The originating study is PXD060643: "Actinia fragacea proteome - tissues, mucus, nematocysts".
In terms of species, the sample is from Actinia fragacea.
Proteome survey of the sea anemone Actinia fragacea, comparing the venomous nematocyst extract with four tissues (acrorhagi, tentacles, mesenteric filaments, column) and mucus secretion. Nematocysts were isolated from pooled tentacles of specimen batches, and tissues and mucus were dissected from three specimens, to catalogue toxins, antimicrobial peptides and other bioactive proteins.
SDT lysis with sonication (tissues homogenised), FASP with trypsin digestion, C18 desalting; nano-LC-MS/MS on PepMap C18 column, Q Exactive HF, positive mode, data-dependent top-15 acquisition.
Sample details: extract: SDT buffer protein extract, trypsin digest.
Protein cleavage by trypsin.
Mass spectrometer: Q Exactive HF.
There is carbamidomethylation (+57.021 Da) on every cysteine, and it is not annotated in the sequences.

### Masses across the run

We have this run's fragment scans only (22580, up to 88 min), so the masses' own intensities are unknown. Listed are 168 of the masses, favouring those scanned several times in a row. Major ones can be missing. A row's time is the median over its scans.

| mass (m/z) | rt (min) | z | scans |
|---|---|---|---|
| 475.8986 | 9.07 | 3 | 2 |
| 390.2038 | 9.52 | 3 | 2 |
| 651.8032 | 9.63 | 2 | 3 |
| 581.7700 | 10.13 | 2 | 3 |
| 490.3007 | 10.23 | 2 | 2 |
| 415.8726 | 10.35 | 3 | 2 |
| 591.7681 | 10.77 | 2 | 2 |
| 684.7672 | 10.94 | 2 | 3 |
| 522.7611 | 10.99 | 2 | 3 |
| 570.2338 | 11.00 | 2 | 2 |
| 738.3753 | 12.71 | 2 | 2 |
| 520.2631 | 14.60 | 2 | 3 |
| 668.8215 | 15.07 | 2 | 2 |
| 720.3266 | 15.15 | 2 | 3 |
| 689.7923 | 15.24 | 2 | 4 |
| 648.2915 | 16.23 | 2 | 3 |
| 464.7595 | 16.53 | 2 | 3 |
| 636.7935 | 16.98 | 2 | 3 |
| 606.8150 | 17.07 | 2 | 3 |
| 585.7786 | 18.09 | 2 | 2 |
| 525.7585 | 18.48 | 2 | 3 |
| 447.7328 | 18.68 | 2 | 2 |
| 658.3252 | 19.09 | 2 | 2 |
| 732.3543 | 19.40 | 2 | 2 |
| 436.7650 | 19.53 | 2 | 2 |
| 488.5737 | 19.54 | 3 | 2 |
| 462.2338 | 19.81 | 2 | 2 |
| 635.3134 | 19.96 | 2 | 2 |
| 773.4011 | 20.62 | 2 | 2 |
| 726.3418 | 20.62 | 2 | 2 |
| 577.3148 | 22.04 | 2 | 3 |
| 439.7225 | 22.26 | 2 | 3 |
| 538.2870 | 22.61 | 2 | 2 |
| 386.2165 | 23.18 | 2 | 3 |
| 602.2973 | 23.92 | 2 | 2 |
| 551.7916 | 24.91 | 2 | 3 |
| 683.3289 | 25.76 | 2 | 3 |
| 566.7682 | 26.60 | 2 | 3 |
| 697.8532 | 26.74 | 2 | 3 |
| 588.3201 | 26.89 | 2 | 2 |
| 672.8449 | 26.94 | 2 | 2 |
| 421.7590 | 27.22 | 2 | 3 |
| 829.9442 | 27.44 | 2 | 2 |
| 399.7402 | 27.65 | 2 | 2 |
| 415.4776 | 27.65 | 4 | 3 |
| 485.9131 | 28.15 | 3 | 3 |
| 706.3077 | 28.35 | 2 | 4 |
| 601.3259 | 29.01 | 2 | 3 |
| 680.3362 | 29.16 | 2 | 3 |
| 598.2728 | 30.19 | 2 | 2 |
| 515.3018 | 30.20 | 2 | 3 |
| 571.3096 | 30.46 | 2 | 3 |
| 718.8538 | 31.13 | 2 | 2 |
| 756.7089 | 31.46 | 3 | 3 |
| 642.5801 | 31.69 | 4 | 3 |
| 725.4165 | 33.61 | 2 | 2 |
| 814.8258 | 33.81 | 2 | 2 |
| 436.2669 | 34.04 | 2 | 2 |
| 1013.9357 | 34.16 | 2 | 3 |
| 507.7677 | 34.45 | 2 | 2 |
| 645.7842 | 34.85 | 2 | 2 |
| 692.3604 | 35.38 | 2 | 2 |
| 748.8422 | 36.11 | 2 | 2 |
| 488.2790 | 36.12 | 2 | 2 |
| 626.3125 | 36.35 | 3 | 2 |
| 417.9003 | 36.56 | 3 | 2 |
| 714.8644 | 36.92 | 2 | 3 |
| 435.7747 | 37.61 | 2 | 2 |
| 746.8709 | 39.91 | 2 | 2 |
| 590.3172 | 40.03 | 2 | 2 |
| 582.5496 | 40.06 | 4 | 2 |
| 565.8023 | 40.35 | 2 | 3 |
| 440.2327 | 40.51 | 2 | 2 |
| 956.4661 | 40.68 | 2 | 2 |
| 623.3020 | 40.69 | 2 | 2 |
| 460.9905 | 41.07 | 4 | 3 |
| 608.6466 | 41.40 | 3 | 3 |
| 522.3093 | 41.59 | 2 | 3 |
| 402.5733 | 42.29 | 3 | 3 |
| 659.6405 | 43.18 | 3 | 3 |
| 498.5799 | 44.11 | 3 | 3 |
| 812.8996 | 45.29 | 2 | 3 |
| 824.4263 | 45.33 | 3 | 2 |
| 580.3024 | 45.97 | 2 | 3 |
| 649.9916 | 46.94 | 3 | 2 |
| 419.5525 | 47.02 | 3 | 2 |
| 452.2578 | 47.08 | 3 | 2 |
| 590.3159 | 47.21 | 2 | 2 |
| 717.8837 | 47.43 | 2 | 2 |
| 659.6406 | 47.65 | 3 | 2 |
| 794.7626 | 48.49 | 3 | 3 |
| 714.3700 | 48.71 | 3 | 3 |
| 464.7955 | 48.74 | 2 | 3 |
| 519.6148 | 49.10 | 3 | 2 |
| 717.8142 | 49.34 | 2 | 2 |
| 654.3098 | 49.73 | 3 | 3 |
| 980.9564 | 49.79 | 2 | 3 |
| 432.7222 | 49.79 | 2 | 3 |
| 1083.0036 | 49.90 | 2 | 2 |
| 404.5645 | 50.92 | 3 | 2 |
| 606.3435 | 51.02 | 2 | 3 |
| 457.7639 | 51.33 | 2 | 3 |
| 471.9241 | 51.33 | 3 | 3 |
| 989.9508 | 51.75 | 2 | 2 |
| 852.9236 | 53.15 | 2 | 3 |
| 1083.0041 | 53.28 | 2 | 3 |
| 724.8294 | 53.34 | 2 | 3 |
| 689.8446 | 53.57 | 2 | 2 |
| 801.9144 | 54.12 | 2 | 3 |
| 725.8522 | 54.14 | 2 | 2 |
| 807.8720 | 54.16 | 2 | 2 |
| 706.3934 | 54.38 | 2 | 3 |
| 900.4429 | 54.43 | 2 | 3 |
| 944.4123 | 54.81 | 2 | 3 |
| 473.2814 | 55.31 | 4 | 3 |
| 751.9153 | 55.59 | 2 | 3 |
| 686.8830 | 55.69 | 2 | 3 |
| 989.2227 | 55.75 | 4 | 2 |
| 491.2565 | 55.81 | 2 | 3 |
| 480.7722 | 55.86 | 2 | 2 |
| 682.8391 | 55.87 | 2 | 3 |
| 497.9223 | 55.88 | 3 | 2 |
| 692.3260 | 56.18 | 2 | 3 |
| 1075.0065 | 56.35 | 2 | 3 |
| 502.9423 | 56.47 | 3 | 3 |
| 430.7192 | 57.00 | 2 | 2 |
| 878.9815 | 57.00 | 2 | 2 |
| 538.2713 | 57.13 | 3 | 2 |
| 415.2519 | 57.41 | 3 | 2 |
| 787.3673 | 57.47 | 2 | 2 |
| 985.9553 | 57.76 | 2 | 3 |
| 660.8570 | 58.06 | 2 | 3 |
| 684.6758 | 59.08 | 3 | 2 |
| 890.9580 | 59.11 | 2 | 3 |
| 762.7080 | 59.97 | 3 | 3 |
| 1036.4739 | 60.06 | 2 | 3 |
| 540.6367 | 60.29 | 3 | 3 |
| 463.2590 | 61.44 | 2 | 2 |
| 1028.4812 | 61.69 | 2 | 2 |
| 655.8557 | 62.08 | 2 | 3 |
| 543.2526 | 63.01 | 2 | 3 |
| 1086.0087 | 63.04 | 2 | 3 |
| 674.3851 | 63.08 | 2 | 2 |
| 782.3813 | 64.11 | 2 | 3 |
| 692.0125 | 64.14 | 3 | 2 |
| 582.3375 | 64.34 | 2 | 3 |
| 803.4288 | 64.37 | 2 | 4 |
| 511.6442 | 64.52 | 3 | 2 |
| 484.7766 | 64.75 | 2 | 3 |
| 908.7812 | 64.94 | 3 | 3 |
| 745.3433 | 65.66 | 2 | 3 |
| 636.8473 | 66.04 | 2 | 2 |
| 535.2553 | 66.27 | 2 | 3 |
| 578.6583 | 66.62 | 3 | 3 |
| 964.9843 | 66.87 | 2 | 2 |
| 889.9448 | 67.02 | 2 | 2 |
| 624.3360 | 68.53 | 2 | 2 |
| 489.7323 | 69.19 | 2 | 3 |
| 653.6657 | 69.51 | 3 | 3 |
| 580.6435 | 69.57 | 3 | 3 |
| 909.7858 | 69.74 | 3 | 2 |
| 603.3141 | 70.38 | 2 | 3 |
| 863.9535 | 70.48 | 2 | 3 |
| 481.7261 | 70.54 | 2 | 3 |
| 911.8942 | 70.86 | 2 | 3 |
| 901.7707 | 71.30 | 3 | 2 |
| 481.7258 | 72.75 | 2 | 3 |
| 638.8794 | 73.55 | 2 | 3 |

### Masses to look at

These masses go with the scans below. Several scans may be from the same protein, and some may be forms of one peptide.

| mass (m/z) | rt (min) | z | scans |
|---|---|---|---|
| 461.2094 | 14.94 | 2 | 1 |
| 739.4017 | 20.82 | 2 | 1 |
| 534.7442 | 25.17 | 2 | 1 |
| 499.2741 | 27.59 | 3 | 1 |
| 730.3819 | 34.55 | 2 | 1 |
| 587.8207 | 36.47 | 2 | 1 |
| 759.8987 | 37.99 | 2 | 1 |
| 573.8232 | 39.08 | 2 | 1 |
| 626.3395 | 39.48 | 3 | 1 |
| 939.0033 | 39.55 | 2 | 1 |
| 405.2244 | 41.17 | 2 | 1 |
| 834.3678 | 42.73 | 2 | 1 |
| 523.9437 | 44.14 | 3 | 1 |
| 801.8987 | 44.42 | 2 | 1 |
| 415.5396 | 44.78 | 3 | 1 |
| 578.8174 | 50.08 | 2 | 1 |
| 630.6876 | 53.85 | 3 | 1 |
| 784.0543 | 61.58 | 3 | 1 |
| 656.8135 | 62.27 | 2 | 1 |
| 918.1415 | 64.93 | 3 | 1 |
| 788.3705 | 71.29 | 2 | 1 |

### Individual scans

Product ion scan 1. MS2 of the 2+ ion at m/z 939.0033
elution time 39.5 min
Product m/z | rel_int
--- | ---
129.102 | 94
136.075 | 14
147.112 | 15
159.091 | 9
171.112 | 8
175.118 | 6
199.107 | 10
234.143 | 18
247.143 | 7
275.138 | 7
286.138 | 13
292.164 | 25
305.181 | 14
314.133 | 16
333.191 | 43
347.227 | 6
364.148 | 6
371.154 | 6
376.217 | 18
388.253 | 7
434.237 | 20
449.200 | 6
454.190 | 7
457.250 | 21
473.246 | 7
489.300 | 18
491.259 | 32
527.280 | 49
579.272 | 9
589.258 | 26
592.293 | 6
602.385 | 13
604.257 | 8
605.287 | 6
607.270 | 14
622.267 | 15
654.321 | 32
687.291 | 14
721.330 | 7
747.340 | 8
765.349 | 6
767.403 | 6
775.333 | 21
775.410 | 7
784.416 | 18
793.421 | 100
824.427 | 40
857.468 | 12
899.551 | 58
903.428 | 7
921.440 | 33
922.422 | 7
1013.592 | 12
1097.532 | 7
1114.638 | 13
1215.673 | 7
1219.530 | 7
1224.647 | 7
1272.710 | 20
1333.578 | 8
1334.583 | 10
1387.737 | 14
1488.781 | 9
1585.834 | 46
Plausible peptides:
  YKPTDGTTNPSLILAASK 99%
Protein: Transaldolase (LOC116300238, A0A6P8IA19, Actinia tenebrosa)
Ion assignments: y1-H2O 129.102; Imm-Y 136.075; y1 147.112; int. PT-CO 171.112; int. PT 199.107; y2 234.143; b2-NH3 275.138; b2 292.164; y3 305.181; int. PTD 314.133; int. PTDG 371.154; y4 376.217; y5 489.300; y6 602.385; b5 605.287; y16-H2O++ 784.416; y16++ 793.421; y17++ 857.468; y9 899.551; y10 1013.592; y11 1114.638; y13 1272.710; y14 1387.737; y15 1488.781; y16 1585.834

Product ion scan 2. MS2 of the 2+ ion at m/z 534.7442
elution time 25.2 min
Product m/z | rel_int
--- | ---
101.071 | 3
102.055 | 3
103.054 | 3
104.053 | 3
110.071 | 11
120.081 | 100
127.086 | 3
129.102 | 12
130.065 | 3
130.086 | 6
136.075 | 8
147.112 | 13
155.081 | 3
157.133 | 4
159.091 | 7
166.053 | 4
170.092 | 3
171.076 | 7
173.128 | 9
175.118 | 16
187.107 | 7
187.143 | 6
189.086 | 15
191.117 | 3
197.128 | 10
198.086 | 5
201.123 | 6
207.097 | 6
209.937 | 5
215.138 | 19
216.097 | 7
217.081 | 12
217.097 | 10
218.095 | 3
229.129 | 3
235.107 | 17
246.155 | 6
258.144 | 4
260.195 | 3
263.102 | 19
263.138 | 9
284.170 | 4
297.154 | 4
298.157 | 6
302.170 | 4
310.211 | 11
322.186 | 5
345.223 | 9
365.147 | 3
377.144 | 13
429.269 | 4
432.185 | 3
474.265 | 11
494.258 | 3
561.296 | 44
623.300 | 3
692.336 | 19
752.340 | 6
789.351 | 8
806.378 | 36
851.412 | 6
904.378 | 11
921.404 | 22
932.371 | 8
Plausible peptides:
  FDNMSEVAR 99%
Protein: Sorting nexin (LOC116301225, A0A6P8IHR3, Actinia tenebrosa)
Ion assignments: Imm-E 102.055; Imm-M 104.053; Imm-F 120.081; y1 175.118; int. SE-CO 189.086; int. SE 217.081; y2-NH3 229.129; a2 235.107; y2 246.155; b2 263.102; y3 345.223; b3 377.144; y4 474.265; y5 561.296; y6 692.336; y7-NH3 789.351; y7 806.378; y8-NH3 904.378; y8 921.404

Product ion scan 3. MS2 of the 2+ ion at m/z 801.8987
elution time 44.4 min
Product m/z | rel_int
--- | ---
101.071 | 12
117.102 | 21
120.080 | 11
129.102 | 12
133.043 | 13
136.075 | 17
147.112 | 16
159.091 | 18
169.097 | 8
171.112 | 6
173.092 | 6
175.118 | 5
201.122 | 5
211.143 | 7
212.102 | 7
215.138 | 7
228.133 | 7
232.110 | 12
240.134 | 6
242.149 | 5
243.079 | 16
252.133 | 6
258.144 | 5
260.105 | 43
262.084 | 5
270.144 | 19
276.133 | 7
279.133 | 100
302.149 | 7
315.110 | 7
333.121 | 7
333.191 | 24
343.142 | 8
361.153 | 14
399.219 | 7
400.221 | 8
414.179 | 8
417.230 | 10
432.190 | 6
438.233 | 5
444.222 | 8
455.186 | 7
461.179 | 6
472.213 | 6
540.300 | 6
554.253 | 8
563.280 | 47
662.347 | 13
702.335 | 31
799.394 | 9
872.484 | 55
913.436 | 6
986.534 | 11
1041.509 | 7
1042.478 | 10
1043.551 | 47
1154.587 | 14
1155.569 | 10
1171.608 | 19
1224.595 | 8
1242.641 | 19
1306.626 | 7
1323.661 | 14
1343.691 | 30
Plausible peptides:
  VCTAQGNPLVTEWK 99%
Protein: Uncharacterized protein LOC116290776 (LOC116290776, A0A6P8HM64, Actinia tenebrosa)
Ion assignments: Imm-Q 101.071; y1-H2O 129.102; Imm-C(cam) 133.043; y1 147.112; Imm-W 159.091; int. TA 173.092; int. VT 201.122; int. PL 211.143; int. NP 212.102; a2 232.110; b2 260.105; int. CT 262.084; int. CTA-H2O 315.110; int. CTA 333.121; y2 333.191; b3-H2O 343.142; b3 361.153; b4-H2O 414.179; b4 432.190; y3-H2O 444.222; int. CTAQ 461.179; int. PLVTE 540.300; y4 563.280; y5 662.347; y7 872.484; y8 986.534; y9 1043.551; y10-NH3 1154.587; y10 1171.608; y11 1242.641; y12 1343.691

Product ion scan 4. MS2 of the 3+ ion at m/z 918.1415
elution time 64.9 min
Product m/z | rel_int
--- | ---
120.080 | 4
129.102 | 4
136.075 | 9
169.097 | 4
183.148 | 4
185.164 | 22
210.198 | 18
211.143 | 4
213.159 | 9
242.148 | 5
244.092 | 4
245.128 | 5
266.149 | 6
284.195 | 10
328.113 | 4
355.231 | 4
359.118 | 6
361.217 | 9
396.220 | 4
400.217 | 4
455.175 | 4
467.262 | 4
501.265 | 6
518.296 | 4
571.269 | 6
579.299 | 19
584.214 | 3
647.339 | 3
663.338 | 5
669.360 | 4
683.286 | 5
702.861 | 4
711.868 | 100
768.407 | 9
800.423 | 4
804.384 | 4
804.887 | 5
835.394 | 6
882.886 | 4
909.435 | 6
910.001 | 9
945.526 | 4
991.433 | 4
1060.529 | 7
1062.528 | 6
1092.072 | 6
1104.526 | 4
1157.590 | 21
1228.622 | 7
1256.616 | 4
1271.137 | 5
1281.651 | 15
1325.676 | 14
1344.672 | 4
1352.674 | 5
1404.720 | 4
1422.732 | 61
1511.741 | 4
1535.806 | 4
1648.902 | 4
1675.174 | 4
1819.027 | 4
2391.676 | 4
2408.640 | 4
Plausible peptides:
  LVDNEEYAGIIIPPAPPKPDFDVSR 99%
Protein: Sorting nexin (LOC116301225, A0A6P8IHR3, Actinia tenebrosa)
Ion assignments: Imm-F 120.080; Imm-Y 136.075; int. PA 169.097; int. IP-CO 183.148; a2 185.164; int. IP 211.143; b2 213.159; int. AGI 242.148; int. NE 244.092; y2-NH3 245.128; int. PPA 266.149; int. GII 284.195; int. AGII 355.231; int. DNE 359.118; y3 361.217; b5 571.269; y10++ 579.299; y12++ 663.338; b6-NH3 683.286; y13-H2O++ 702.861; y13++ 711.868; y14++ 768.407; y7 835.394; y17++ 910.001; y18++ 945.526; b9 991.433; y9 1060.529; b10 1104.526; y10 1157.590; y11 1228.622; y12 1325.676; y13-H2O 1404.720; y13 1422.732; y14 1535.806; y15 1648.902; y17 1819.027

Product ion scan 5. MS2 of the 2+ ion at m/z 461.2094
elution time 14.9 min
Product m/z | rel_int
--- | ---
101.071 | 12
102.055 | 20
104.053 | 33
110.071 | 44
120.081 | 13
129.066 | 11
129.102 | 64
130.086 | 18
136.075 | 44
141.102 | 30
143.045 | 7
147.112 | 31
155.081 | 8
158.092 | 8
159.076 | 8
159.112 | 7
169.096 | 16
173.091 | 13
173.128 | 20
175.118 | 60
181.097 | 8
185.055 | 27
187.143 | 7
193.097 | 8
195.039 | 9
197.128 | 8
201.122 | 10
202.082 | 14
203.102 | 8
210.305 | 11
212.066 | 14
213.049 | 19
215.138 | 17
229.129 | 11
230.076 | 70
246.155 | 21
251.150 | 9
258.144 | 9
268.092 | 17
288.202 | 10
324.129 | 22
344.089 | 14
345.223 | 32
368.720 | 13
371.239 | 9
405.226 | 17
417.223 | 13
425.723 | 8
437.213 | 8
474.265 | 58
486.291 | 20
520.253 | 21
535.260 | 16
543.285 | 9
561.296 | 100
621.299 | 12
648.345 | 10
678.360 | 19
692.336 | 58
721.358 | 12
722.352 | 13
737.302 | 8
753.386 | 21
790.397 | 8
Compared with scan 2, the neutral mass is about 147.07 Da lighter. The peaks in common include scan 2's y1, y2, y3, y4, y5 and y6. Moved by the same mass: scan 2's b3 to 230.076 (b2 here).
Plausible peptides:
  DNMSEVAR 99%
Protein: Sorting nexin (LOC116301225, A0A6P8IHR3, Actinia tenebrosa)
Ion assignments: Imm-E 102.055; Imm-M 104.053; y1-NH3 158.092; y1 175.118; a2 202.082; b2-H2O 212.066; b2-NH3 213.049; y2-NH3 229.129; b2 230.076; y2 246.155; b3-NH3 344.089; y3 345.223; y4 474.265; y5-H2O 543.285; y5 561.296; y6 692.336

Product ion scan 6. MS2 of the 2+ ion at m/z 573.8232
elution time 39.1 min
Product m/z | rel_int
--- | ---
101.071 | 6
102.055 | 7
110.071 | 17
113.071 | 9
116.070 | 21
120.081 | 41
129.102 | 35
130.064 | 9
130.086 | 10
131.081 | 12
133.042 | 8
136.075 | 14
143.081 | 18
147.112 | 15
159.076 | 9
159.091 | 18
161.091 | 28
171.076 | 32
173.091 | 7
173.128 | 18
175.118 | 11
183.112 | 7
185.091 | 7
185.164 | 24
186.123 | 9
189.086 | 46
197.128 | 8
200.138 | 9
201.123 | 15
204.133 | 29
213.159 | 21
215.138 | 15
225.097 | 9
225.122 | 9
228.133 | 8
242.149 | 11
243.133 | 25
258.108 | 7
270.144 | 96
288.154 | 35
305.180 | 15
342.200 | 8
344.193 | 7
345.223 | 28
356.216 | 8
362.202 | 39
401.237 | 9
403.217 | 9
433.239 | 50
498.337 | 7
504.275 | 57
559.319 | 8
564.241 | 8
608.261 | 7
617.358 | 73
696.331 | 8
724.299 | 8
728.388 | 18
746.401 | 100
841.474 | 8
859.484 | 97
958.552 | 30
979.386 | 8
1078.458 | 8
Plausible peptides:
  STVLELAAGTGK 99%
Protein: Uncharacterized methyltransferase C25B8.09-like (LOC116307930, A0A6P8J3D6, Actinia tenebrosa)
Ion assignments: Imm-E 102.055; y1-H2O 129.102; y1-NH3 130.086; int. GT-CO 131.081; int. AA 143.081; y1 147.112; int. GT 159.076; a2 161.091; b2-H2O 171.076; int. TV-CO 173.128; int. TV-H2O 183.112; int. VL-CO 185.164; y2-H2O 186.123; b2 189.086; int. TV 201.123; y2 204.133; int. VL 213.159; int. LE-CO 215.138; int. LE-H2O 225.122; int. LE 243.133; b3-H2O 270.144; b3 288.154; y3 305.180; int. VLE 342.200; y4-H2O 344.193; int. LEL 356.216; y4 362.202; b4 401.237; y5 433.239; y6 504.275; y7 617.358; y8-H2O 728.388; y8 746.401; y9-H2O 841.474; y9 859.484; y10 958.552

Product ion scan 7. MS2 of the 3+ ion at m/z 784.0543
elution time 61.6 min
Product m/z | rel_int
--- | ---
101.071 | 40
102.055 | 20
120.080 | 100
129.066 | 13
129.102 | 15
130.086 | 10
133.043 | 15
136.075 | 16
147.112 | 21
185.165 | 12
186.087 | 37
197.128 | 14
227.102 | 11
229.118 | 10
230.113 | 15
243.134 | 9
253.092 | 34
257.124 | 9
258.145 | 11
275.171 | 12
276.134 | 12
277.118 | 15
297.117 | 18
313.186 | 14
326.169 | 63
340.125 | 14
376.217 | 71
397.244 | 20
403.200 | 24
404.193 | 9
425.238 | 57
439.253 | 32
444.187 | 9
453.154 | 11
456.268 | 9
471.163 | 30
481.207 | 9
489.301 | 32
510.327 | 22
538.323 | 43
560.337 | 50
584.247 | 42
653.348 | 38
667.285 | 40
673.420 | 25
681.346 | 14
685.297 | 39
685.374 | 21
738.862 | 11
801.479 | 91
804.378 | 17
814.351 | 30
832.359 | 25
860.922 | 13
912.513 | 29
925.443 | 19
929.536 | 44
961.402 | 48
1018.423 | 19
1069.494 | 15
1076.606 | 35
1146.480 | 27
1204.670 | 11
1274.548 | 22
Plausible peptides:
  DHSMLTFEGQQFQGAIAITQK 99%
Protein: Nuclear transport factor 2 (LOC116304746, A0A6P8IWP2, Actinia tenebrosa)
Ion assignments: Imm-Q 101.071; Imm-E 102.055; Imm-F 120.080; int. GA 129.066; y1-H2O 129.102; y1-NH3 130.086; y1 147.112; int. GQ 186.087; int. TQ 230.113; b2 253.092; int. QQ 257.124; y2-NH3 258.145; y2 275.171; int. QF 276.134; int. FE 277.118; int. GAIA 313.186; b3 340.125; y3 376.217; int. QQF 404.193; b4-H2O 453.154; y9-H2O++ 456.268; b4 471.163; b8++ 481.207; y4 489.301; y5 560.337; b5 584.247; b6-H2O 667.285; y6 673.420; b6 685.297; y8 801.479; b7-H2O 814.351; b7 832.359; y9-NH3 912.513; y9 929.536; b8 961.402; b9 1018.423; y10 1076.606; b10 1146.480; y11 1204.670; b11 1274.548

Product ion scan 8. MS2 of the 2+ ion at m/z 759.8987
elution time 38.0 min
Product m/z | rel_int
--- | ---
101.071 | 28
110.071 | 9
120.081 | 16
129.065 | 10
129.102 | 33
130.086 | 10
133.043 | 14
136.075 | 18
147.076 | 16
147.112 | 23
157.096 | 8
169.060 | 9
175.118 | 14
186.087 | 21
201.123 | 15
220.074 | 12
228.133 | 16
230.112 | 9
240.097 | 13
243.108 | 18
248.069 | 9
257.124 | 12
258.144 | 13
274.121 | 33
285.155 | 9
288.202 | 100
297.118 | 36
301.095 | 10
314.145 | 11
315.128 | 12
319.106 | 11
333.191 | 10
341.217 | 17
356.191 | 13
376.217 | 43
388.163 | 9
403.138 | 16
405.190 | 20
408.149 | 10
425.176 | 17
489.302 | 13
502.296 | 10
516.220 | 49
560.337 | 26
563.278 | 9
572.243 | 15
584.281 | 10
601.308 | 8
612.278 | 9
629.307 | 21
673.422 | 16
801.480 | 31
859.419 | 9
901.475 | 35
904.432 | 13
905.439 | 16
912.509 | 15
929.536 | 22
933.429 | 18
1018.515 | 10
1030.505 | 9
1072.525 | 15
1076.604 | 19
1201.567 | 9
Compared with scan 7, this peptide measures about 831.36 Da lighter. Shared peaks include that scan's y1, y3, y4, y5, y6, y8, y9 and y10. Moved by the same mass: scan 7's b10 to 315.128 (b3 here).
Plausible peptides:
  EGQQFQGAIAITQK 99%
Protein: Nuclear transport factor 2 (LOC116304746, A0A6P8IWP2, Actinia tenebrosa)
Ion assignments: Imm-Q 101.071; Imm-F 120.081; y1-H2O 129.102; y1-NH3 130.086; y1 147.112; b2-H2O 169.060; int. QGA 257.124; y2-NH3 258.144; b3-H2O 297.118; int. GQQ 314.145; b3 315.128; y3 376.217; b4-H2O 425.176; y4 489.302; y5 560.337; b5-H2O 572.243; y6 673.422; y8 801.480; y9-NH3 912.509; y9 929.536; y10 1076.604

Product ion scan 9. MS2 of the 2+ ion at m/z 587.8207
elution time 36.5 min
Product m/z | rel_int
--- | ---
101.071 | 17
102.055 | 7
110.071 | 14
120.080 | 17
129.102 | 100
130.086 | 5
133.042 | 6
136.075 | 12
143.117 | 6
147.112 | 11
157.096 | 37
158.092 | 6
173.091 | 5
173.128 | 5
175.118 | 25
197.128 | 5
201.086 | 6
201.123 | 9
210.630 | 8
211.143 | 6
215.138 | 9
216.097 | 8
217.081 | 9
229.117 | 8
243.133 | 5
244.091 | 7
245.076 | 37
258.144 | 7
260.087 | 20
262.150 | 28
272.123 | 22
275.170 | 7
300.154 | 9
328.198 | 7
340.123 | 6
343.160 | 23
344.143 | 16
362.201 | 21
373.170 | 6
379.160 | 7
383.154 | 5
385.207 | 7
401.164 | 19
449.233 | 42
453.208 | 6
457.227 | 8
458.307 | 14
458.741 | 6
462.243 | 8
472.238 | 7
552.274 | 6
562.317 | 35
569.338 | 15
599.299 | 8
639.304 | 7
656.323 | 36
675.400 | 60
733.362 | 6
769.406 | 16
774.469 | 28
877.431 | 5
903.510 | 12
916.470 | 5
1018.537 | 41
Plausible peptides:
  GVDEVLLSSQK 99%
Protein: Sorting nexin (LOC116301225, A0A6P8IHR3, Actinia tenebrosa)
Ion assignments: Imm-Q 101.071; Imm-E 102.055; a2 129.102; y1-NH3 130.086; y1 147.112; b2 157.096; int. LS-CO 173.128; int. LS 201.123; int. SQ 216.097; int. DE-CO 217.081; int. EV 229.117; int. DE 245.076; y2-NH3 258.144; b3 272.123; y2 275.170; int. VDE 344.143; y3 362.201; a4 373.170; b4-H2O 383.154; b4 401.164; y4 449.233; int. DEVL 457.227; y5 562.317; y6 675.400; y7 774.469; y8 903.510; y9 1018.537

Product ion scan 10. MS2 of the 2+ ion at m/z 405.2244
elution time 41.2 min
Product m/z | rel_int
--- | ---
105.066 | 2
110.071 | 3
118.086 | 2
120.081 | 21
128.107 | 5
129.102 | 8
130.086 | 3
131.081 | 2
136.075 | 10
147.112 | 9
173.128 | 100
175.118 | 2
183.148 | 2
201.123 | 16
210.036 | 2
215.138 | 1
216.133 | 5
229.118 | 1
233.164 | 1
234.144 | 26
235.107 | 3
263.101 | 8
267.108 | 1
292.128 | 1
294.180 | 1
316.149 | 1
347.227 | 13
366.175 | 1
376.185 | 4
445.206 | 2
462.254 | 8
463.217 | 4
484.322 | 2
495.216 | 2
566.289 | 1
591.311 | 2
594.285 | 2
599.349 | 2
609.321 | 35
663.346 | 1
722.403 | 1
Plausible peptides:
  SIFDLSK 90%
  SLDFLSK 5%
Different peptides fit this precursor.
Protein: Uncharacterized methyltransferase C25B8.09-like (LOC116307930, A0A6P8J3D6, Actinia tenebrosa)
Ion assignments (top candidate): Imm-F 120.081; y1-H2O 129.102; y1-NH3 130.086; y1 147.112; a2 173.128; b2 201.123; y2-H2O 216.133; int. DL 229.118; y2 234.144; int. FD-CO 235.107; int. FD 263.101; int. DLS 316.149; y3 347.227; int. IFD 376.185; b4-H2O 445.206; y4 462.254; b4 463.217; y5-H2O 591.311; y5 609.321; y6 722.403

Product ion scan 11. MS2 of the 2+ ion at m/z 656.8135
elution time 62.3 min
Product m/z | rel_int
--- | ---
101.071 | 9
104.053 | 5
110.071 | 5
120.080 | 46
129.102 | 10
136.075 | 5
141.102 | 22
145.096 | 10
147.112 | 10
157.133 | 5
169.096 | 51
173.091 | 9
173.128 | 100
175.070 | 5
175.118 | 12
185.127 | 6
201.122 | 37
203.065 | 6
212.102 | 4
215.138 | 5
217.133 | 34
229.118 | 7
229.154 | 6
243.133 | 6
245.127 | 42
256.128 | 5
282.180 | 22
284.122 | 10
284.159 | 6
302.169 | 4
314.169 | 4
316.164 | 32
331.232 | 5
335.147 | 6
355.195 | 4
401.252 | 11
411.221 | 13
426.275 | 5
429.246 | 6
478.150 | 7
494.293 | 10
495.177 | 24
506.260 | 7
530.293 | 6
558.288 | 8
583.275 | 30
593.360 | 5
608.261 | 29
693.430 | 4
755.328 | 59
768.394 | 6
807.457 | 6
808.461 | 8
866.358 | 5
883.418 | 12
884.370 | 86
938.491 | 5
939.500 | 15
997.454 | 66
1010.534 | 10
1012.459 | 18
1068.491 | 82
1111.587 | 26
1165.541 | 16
Plausible peptides:
  FPALEFICCR 99%
Protein: Uncharacterized methyltransferase C25B8.09-like (LOC116307930, A0A6P8J3D6, Actinia tenebrosa)
Ion assignments: Imm-F 120.080; int. PA-CO 141.102; int. AL-CO 157.133; int. PA 169.096; y1 175.118; int. AL 185.127; int. LE-CO 215.138; a2 217.133; int. LE 243.133; b2 245.127; int. PAL 282.180; int. ALE 314.169; b3 316.164; y2 335.147; a4 401.252; int. PALE 411.221; b4 429.246; y3-NH3 478.150; y3 495.177; a5 530.293; b5 558.288; y9++ 583.275; y4 608.261; y5 755.328; y6-H2O 866.358; y6 884.370; y7 997.454; y8 1068.491; y9 1165.541

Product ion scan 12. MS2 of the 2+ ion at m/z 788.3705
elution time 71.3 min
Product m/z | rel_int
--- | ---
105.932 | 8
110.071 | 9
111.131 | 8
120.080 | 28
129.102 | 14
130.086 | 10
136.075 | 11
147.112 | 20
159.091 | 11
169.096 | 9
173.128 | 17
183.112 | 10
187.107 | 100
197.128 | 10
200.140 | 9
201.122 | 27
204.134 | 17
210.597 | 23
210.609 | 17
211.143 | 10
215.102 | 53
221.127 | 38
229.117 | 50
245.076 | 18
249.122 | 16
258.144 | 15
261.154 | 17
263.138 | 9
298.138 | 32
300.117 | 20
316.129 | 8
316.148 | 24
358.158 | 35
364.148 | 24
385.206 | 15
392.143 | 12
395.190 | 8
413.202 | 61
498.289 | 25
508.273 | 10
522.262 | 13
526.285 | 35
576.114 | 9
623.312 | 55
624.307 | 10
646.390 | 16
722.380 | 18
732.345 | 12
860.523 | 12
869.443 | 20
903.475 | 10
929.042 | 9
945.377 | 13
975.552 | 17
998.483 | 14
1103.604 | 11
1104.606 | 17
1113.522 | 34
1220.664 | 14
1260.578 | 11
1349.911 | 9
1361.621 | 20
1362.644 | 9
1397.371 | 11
Plausible peptides:
  DVTFDEFVTNFNK 99%
Protein: Myc box-dependent-interacting protein 1-like (LOC116301335, A0A6P8IHH7, Actinia tenebrosa)
Ion assignments: Imm-F 120.080; y1-H2O 129.102; y1-NH3 130.086; y1 147.112; a2 187.107; b2 215.102; y2 261.154; b3-H2O 298.138; b3 316.148; int. TFD 364.148; int. FDE 392.143; y4 522.262; y5 623.312; y6 722.380; y7 869.443; y8 998.483; y9 1113.522; y10 1260.578; y11 1361.621

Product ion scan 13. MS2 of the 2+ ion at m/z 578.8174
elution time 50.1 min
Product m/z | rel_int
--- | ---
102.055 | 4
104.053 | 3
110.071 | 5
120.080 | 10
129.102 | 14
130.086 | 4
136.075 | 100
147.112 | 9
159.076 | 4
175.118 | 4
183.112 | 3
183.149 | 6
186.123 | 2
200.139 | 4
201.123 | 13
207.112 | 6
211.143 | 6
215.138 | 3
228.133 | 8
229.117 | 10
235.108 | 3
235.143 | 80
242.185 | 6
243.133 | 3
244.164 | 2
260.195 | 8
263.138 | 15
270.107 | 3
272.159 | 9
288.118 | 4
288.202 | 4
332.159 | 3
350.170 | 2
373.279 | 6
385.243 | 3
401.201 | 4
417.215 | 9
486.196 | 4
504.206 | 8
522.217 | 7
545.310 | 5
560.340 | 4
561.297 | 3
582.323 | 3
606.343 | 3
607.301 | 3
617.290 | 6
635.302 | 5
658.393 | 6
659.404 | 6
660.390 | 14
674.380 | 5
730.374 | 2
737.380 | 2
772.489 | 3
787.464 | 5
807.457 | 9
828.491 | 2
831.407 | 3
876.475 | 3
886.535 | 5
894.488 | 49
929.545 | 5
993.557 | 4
Plausible peptides:
  YVSFGTEILK 99%
Protein: Transaldolase (LOC116300238, A0A6P8IA19, Actinia tenebrosa)
Ion assignments: Imm-E 102.055; Imm-F 120.080; y1-H2O 129.102; y1-NH3 130.086; Imm-Y 136.075; y1 147.112; int. GT 159.076; int. SF-CO 207.112; int. EI-CO 215.138; int. SF 235.108; a2 235.143; y2-H2O 242.185; int. EI 243.133; y2 260.195; b2 263.138; int. GTE-H2O 270.107; int. GTE 288.118; b3-H2O 332.159; b3 350.170; y3 373.279; int. GTEI 401.201; y6 660.390; y7 807.457; y8-H2O 876.475; y8 894.488; y9 993.557

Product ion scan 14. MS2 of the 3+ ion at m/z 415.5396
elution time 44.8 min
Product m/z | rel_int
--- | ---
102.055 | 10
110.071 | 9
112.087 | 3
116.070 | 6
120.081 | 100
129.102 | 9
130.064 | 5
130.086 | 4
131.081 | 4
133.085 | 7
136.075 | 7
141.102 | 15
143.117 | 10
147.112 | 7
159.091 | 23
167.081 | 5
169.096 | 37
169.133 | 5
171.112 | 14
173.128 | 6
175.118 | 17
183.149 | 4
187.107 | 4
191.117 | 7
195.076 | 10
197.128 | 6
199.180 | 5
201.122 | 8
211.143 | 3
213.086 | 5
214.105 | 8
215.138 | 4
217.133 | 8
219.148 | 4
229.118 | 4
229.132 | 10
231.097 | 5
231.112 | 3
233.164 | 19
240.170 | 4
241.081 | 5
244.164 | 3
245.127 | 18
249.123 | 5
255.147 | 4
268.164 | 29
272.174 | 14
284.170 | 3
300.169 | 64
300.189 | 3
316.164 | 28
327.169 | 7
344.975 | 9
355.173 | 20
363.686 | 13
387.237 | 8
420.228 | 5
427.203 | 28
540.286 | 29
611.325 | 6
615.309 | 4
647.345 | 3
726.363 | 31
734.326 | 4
Plausible peptides:
  EEFIWLHDR 98%
Protein: Sorting nexin (LOC116301225, A0A6P8IHR3, Actinia tenebrosa)
Ion assignments: a1 102.055; Imm-H 110.071; Imm-R-NH3 112.087; Imm-F 120.081; Imm-W 159.091; y1 175.118; y3++ 214.105; a2 231.097; b2-H2O 241.081; y5-NH3++ 355.173; y5++ 363.686; y6++ 420.228; y3 427.203; y4 540.286; y5 726.363

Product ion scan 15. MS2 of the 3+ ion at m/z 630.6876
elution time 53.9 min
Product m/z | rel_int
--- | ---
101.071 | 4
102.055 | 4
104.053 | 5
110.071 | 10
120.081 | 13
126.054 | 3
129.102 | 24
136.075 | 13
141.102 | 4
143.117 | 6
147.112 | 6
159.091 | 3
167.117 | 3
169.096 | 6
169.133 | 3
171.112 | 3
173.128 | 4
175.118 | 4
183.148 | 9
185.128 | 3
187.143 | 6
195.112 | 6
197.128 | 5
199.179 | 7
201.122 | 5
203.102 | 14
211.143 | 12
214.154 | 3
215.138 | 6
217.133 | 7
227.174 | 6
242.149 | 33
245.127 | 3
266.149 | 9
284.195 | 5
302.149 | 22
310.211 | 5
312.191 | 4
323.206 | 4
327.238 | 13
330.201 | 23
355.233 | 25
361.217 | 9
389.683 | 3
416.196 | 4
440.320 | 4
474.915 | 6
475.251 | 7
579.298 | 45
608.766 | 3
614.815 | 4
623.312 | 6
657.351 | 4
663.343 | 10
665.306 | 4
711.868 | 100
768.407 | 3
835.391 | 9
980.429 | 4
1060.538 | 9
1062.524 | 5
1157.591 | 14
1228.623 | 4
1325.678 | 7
Against scan 4, this peptide measures about 862.36 Da lighter. The peaks in common include scan 4's y9, y10, y10++, y11, y12, y12++, y13++ and y14++.
Plausible peptides:
  AGIIIPPAPPKPDFDVSR 99%
Protein: Sorting nexin (LOC116301225, A0A6P8IHR3, Actinia tenebrosa)
Ion assignments: a2 101.071; Imm-F 120.081; int. PA-CO 141.102; int. GI-CO 143.117; int. PP-CO 167.117; int. PA 169.096; int. GI 171.112; y1 175.118; int. IP-CO 183.148; int. PP 195.112; int. II-CO 199.179; int. IP 211.143; a3 214.154; int. II 227.174; b3 242.149; int. PPA 266.149; int. GII 284.195; int. PPK 323.206; a4 327.238; b4 355.233; y3 361.217; y10++ 579.298; y11++ 614.815; y5 623.312; y12++ 663.343; y13++ 711.868; y14++ 768.407; y7 835.391; y9 1060.538; y10 1157.591; y11 1228.623; y12 1325.678

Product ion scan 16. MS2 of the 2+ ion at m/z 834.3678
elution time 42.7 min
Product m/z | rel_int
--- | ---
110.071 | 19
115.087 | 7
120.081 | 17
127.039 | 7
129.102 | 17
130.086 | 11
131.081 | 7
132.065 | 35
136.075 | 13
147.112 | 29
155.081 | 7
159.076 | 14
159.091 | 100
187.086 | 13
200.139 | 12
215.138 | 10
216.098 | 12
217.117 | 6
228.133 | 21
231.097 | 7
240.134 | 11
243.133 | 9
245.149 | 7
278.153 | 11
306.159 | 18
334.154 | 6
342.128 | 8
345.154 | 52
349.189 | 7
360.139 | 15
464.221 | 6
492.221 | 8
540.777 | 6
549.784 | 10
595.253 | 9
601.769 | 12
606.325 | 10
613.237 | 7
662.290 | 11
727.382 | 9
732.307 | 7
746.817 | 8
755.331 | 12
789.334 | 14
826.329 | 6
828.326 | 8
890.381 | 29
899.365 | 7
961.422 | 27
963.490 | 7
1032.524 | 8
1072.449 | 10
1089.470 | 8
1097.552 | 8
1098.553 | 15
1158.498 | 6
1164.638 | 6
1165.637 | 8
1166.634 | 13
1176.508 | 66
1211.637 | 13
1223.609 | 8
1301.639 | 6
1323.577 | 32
Plausible peptides:
  SAWFSQATGHMDAMK 99%
Protein: Uncharacterized protein LOC116291996 (LOC116291996, A0A6P8HGW9, Actinia tenebrosa)
Ion assignments: Imm-H 110.071; Imm-F 120.081; y1-H2O 129.102; y1-NH3 130.086; a2 131.081; y1 147.112; b2 159.076; Imm-W 159.091; int. SQ 216.098; y2 278.153; int. WF-CO 306.159; int. WF 334.154; b3 345.154; y3 349.189; b4 492.221; y5 595.253; y12++ 662.290; y6 732.307; y13-NH3++ 746.817; y13++ 755.331; y7 789.334; y8 890.381; y9 961.422; y10-NH3 1072.449; y10 1089.470; y11-H2O 1158.498; y11 1176.508; y12 1323.577

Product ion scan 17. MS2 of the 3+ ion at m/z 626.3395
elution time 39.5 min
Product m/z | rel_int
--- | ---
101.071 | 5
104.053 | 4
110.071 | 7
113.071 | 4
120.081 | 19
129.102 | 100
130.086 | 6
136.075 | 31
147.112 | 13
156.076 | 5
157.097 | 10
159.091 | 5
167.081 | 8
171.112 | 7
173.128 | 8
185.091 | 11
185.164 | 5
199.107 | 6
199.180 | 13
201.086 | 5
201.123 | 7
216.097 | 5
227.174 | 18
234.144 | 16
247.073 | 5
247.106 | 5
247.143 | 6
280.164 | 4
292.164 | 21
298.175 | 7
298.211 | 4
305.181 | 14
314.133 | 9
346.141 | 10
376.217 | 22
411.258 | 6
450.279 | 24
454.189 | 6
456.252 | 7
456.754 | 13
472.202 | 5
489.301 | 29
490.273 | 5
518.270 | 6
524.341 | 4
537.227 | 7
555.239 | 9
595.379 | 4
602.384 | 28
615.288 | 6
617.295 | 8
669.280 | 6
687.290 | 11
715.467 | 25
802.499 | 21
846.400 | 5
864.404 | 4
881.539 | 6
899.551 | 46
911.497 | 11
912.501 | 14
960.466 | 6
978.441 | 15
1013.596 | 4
Same neutral mass as scan 1, in a different charge state and at about the same time. The peaks in common include scan 1's y1, y2, y3, y4, y5, y6, y9 and y10.
Plausible peptides:
  YKPTDGTTNPSLILAASK 99%
Protein: Transaldolase (LOC116300238, A0A6P8IA19, Actinia tenebrosa)
Ion assignments: y1-H2O 129.102; y1-NH3 130.086; Imm-Y 136.075; y1 147.112; int. PS-CO 157.097; int. PS-H2O 167.081; int. PT-CO 171.112; int. SL-CO 173.128; int. PS 185.091; int. PT 199.107; int. LI-CO 199.180; int. SL 201.123; int. TN 216.097; int. LI 227.174; y2 234.144; int. PSL-H2O 280.164; b2 292.164; int. PSL 298.175; int. ILA 298.211; y3 305.181; int. PTD 314.133; y4 376.217; int. PSLI 411.258; y9++ 450.279; int. PTDGT 472.202; y5 489.301; int. PSLIL 524.341; int. PSLILA 595.379; y6 602.384; y7 715.467; y8 802.499; b8-H2O 846.400; b8 864.404; y9-H2O 881.539; y9 899.551; b9 978.441; y10 1013.596

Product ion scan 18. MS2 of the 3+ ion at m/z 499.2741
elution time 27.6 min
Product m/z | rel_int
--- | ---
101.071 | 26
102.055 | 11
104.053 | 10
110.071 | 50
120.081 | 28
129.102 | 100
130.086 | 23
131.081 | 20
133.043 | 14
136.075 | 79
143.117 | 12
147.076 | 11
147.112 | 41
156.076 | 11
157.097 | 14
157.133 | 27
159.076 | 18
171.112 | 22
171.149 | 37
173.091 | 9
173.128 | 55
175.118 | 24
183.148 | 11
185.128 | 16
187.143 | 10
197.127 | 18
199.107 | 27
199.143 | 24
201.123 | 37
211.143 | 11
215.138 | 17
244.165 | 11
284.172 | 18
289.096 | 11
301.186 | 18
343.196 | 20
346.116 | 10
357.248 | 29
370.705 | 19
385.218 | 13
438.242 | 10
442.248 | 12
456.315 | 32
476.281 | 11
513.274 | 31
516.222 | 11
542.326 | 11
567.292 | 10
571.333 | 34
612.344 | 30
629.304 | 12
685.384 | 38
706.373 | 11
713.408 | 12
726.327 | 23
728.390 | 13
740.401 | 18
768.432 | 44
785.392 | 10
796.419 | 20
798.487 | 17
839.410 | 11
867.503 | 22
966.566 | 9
Plausible peptides:
  IAGCQVVGVVGATHK 99%
Protein: Synaptic vesicle membrane protein VAT-1 homolog (LOC116304206, A0A6P8IS12, Actinia tenebrosa)
Ion assignments: Imm-Q 101.071; Imm-H 110.071; y1-H2O 129.102; y1-NH3 130.086; Imm-C(cam) 133.043; y1 147.112; a2 157.133; b2 185.128; y2 284.172; int. AGC 289.096; int. GCQ 346.116; y3 385.218; y4-H2O 438.242; y5 513.274; y6 612.344; b6 629.304; y8 768.432; b8 785.392; y9 867.503; y10 966.566

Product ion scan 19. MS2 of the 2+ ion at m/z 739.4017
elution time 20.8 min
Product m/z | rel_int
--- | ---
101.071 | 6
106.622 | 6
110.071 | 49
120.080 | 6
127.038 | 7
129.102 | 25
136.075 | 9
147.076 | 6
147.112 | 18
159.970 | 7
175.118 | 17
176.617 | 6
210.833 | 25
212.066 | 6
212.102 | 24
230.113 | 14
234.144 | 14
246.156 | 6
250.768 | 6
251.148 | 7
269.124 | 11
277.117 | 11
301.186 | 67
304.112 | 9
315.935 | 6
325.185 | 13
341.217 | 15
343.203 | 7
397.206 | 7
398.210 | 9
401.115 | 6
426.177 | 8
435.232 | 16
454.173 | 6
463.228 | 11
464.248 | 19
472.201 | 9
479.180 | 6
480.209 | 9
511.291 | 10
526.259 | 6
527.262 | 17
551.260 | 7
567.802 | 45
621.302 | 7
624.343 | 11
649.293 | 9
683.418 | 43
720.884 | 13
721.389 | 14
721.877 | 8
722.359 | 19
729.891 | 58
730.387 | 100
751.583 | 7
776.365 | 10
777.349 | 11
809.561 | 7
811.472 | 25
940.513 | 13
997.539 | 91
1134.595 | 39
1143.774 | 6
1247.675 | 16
Plausible peptides:
  QTLHGEQPLQVAR as its M+1 isotope 99%
Protein: 26S proteasome regulatory subunit 7 (LOC116293885, A0A6P8HXC7, Actinia tenebrosa)
Ion assignments: a1 101.071; Imm-H 110.071; y1 175.118; b2-H2O 212.102; b2 230.113; y2 246.156; int. LH 251.148; b3-H2O 325.185; int. LQV 341.217; b4-NH3 463.228; y10++ 567.802; y11++ 624.343; b6-NH3 649.293; y6 683.418; precursor-H2O++ 729.891; precursor-NH3++ 730.387; b7-H2O 776.365; b7-NH3 777.349; y7 811.472; y8 940.513; y9 997.539; y10 1134.595; y11 1247.675

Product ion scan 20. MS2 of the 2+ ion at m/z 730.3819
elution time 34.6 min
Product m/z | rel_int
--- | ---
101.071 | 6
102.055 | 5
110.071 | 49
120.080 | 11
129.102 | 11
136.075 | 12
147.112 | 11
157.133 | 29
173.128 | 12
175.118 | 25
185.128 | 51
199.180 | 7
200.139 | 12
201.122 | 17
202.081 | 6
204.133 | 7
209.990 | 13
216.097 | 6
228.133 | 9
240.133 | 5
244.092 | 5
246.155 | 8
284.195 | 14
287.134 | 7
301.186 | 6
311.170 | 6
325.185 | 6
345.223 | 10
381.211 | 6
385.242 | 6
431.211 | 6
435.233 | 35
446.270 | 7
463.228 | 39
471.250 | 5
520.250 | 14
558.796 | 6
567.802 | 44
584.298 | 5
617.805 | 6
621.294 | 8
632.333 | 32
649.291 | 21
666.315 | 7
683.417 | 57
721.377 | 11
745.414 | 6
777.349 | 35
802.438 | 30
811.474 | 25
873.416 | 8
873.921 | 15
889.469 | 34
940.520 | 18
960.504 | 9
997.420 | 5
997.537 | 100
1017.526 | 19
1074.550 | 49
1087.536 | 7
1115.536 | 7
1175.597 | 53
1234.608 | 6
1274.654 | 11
Plausible peptides:
  (pyro)-QTLHGEQPLQVAR 90%
Protein: 26S proteasome regulatory subunit 7 (LOC116293885, A0A6P8HXC7, Actinia tenebrosa)
Ion assignments: Imm-Q 101.071; Imm-E 102.055; Imm-H 110.071; y1 175.118; int. QV-CO 200.139; int. QV 228.133; y2 246.155; y3 345.223; a4 435.233; b4 463.228; b5 520.250; y10-H2O++ 558.796; y10++ 567.802; a6 621.294; b6 649.291; y6 683.417; precursor-H2O++ 721.377; b7 777.349; y7 811.474; y8 940.520; y9 997.537; b10 1115.536

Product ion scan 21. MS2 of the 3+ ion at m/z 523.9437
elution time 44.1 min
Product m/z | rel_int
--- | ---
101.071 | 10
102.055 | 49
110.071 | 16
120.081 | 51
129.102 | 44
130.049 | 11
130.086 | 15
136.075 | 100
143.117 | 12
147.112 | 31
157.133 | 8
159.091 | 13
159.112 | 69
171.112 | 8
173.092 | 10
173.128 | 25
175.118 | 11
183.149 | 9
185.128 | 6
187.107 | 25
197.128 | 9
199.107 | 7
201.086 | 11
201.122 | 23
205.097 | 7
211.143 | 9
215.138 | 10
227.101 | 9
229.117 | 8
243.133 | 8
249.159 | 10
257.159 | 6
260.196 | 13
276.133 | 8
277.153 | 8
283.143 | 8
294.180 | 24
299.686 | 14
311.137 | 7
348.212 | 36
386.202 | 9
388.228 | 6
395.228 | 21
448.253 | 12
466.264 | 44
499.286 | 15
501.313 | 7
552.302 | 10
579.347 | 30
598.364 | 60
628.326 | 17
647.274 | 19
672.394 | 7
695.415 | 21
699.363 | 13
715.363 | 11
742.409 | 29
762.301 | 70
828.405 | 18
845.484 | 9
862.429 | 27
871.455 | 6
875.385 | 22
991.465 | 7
Plausible peptides:
  KQELEAEYLATFK 99%
Protein: Sorting nexin (LOC116301225, A0A6P8IHR3, Actinia tenebrosa)
Ion assignments: Imm-Q 101.071; Imm-E 102.055; b2-H2O++ 120.081; y1-H2O 129.102; y1-NH3 130.086; Imm-Y 136.075; y1 147.112; b2 257.159; y2-NH3 277.153; y2 294.180; b3 386.202; y3 395.228; y4-H2O 448.253; y4 466.264; b4 499.286; y5 579.347; b5 628.326; b6 699.363; y6 742.409; b7 828.405; y7 871.455; b8 991.465

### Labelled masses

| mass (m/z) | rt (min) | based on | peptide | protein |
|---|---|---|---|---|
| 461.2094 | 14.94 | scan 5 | DNMSEVAR | Sorting nexin (A0A6P8IHR3) |
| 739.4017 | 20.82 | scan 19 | QTLHGEQPLQVAR as its M+1 isotope | 26S proteasome regulatory subunit 7 (A0A6P8HXC7) |
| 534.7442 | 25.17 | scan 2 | FDNMSEVAR | Sorting nexin (A0A6P8IHR3) |
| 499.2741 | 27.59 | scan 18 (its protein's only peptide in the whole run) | IAGCQVVGVVGATHK | Synaptic vesicle membrane protein VAT-1 homolog (A0A6P8IS12) (rests on one peptide) |
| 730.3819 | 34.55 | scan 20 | (pyro)-QTLHGEQPLQVAR | 26S proteasome regulatory subunit 7 (A0A6P8HXC7) |
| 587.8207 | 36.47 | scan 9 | GVDEVLLSSQK | Sorting nexin (A0A6P8IHR3) |
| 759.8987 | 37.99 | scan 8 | EGQQFQGAIAITQK | Nuclear transport factor 2 (A0A6P8IWP2) |
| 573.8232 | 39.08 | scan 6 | STVLELAAGTGK | Uncharacterized methyltransferase C25B8.09-like (A0A6P8J3D6) |
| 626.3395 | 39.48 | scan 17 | YKPTDGTTNPSLILAASK | Transaldolase (A0A6P8IA19) |
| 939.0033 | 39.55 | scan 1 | YKPTDGTTNPSLILAASK | Transaldolase (A0A6P8IA19) |
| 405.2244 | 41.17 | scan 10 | SIFDLSK | Uncharacterized methyltransferase C25B8.09-like (A0A6P8J3D6) |
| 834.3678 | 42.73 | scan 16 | SAWFSQATGHMDAMK | Uncharacterized protein LOC116291996 (A0A6P8HGW9) |
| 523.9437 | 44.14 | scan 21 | KQELEAEYLATFK | Sorting nexin (A0A6P8IHR3) |
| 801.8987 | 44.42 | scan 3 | VCTAQGNPLVTEWK | Uncharacterized protein LOC116290776 (A0A6P8HM64) |
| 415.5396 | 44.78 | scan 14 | EEFIWLHDR | Sorting nexin (A0A6P8IHR3) |
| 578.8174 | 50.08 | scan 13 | YVSFGTEILK | Transaldolase (A0A6P8IA19) |
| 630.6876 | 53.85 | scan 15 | AGIIIPPAPPKPDFDVSR | Sorting nexin (A0A6P8IHR3) |
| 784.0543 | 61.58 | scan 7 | DHSMLTFEGQQFQGAIAITQK | Nuclear transport factor 2 (A0A6P8IWP2) |
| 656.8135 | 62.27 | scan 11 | FPALEFICCR | Uncharacterized methyltransferase C25B8.09-like (A0A6P8J3D6) |
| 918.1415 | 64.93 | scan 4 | LVDNEEYAGIIIPPAPPKPDFDVSR | Sorting nexin (A0A6P8IHR3) |
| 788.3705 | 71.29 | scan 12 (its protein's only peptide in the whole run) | DVTFDEFVTNFNK | Myc box-dependent-interacting protein 1-like (A0A6P8IHH7) (rests on one peptide) |

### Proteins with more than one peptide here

- Scans 1, 13 and 17: 2 peptides of Transaldolase (LOC116300238, A0A6P8IA19, Actinia tenebrosa). These scans cover residues 27-44 and 78-87 of its 322 residues.
- Scans 2, 4, 5, 9, 14, 15 and 21: 7 peptides of Sorting nexin (LOC116301225, A0A6P8IHR3, Actinia tenebrosa). These scans cover residues 68-101, 123-135, 191-201 and 348-356 of its 402 residues.
- Scans 6, 10 and 11: 3 peptides of Uncharacterized methyltransferase C25B8.09-like (LOC116307930, A0A6P8J3D6, Actinia tenebrosa). These scans cover residues 46-57, 90-99 and 158-164 of its 272 residues.
- Scans 7 and 8: 2 peptides of Nuclear transport factor 2 (LOC116304746, A0A6P8IWP2, Actinia tenebrosa). These scans cover residues 33-53 of its 127 residues.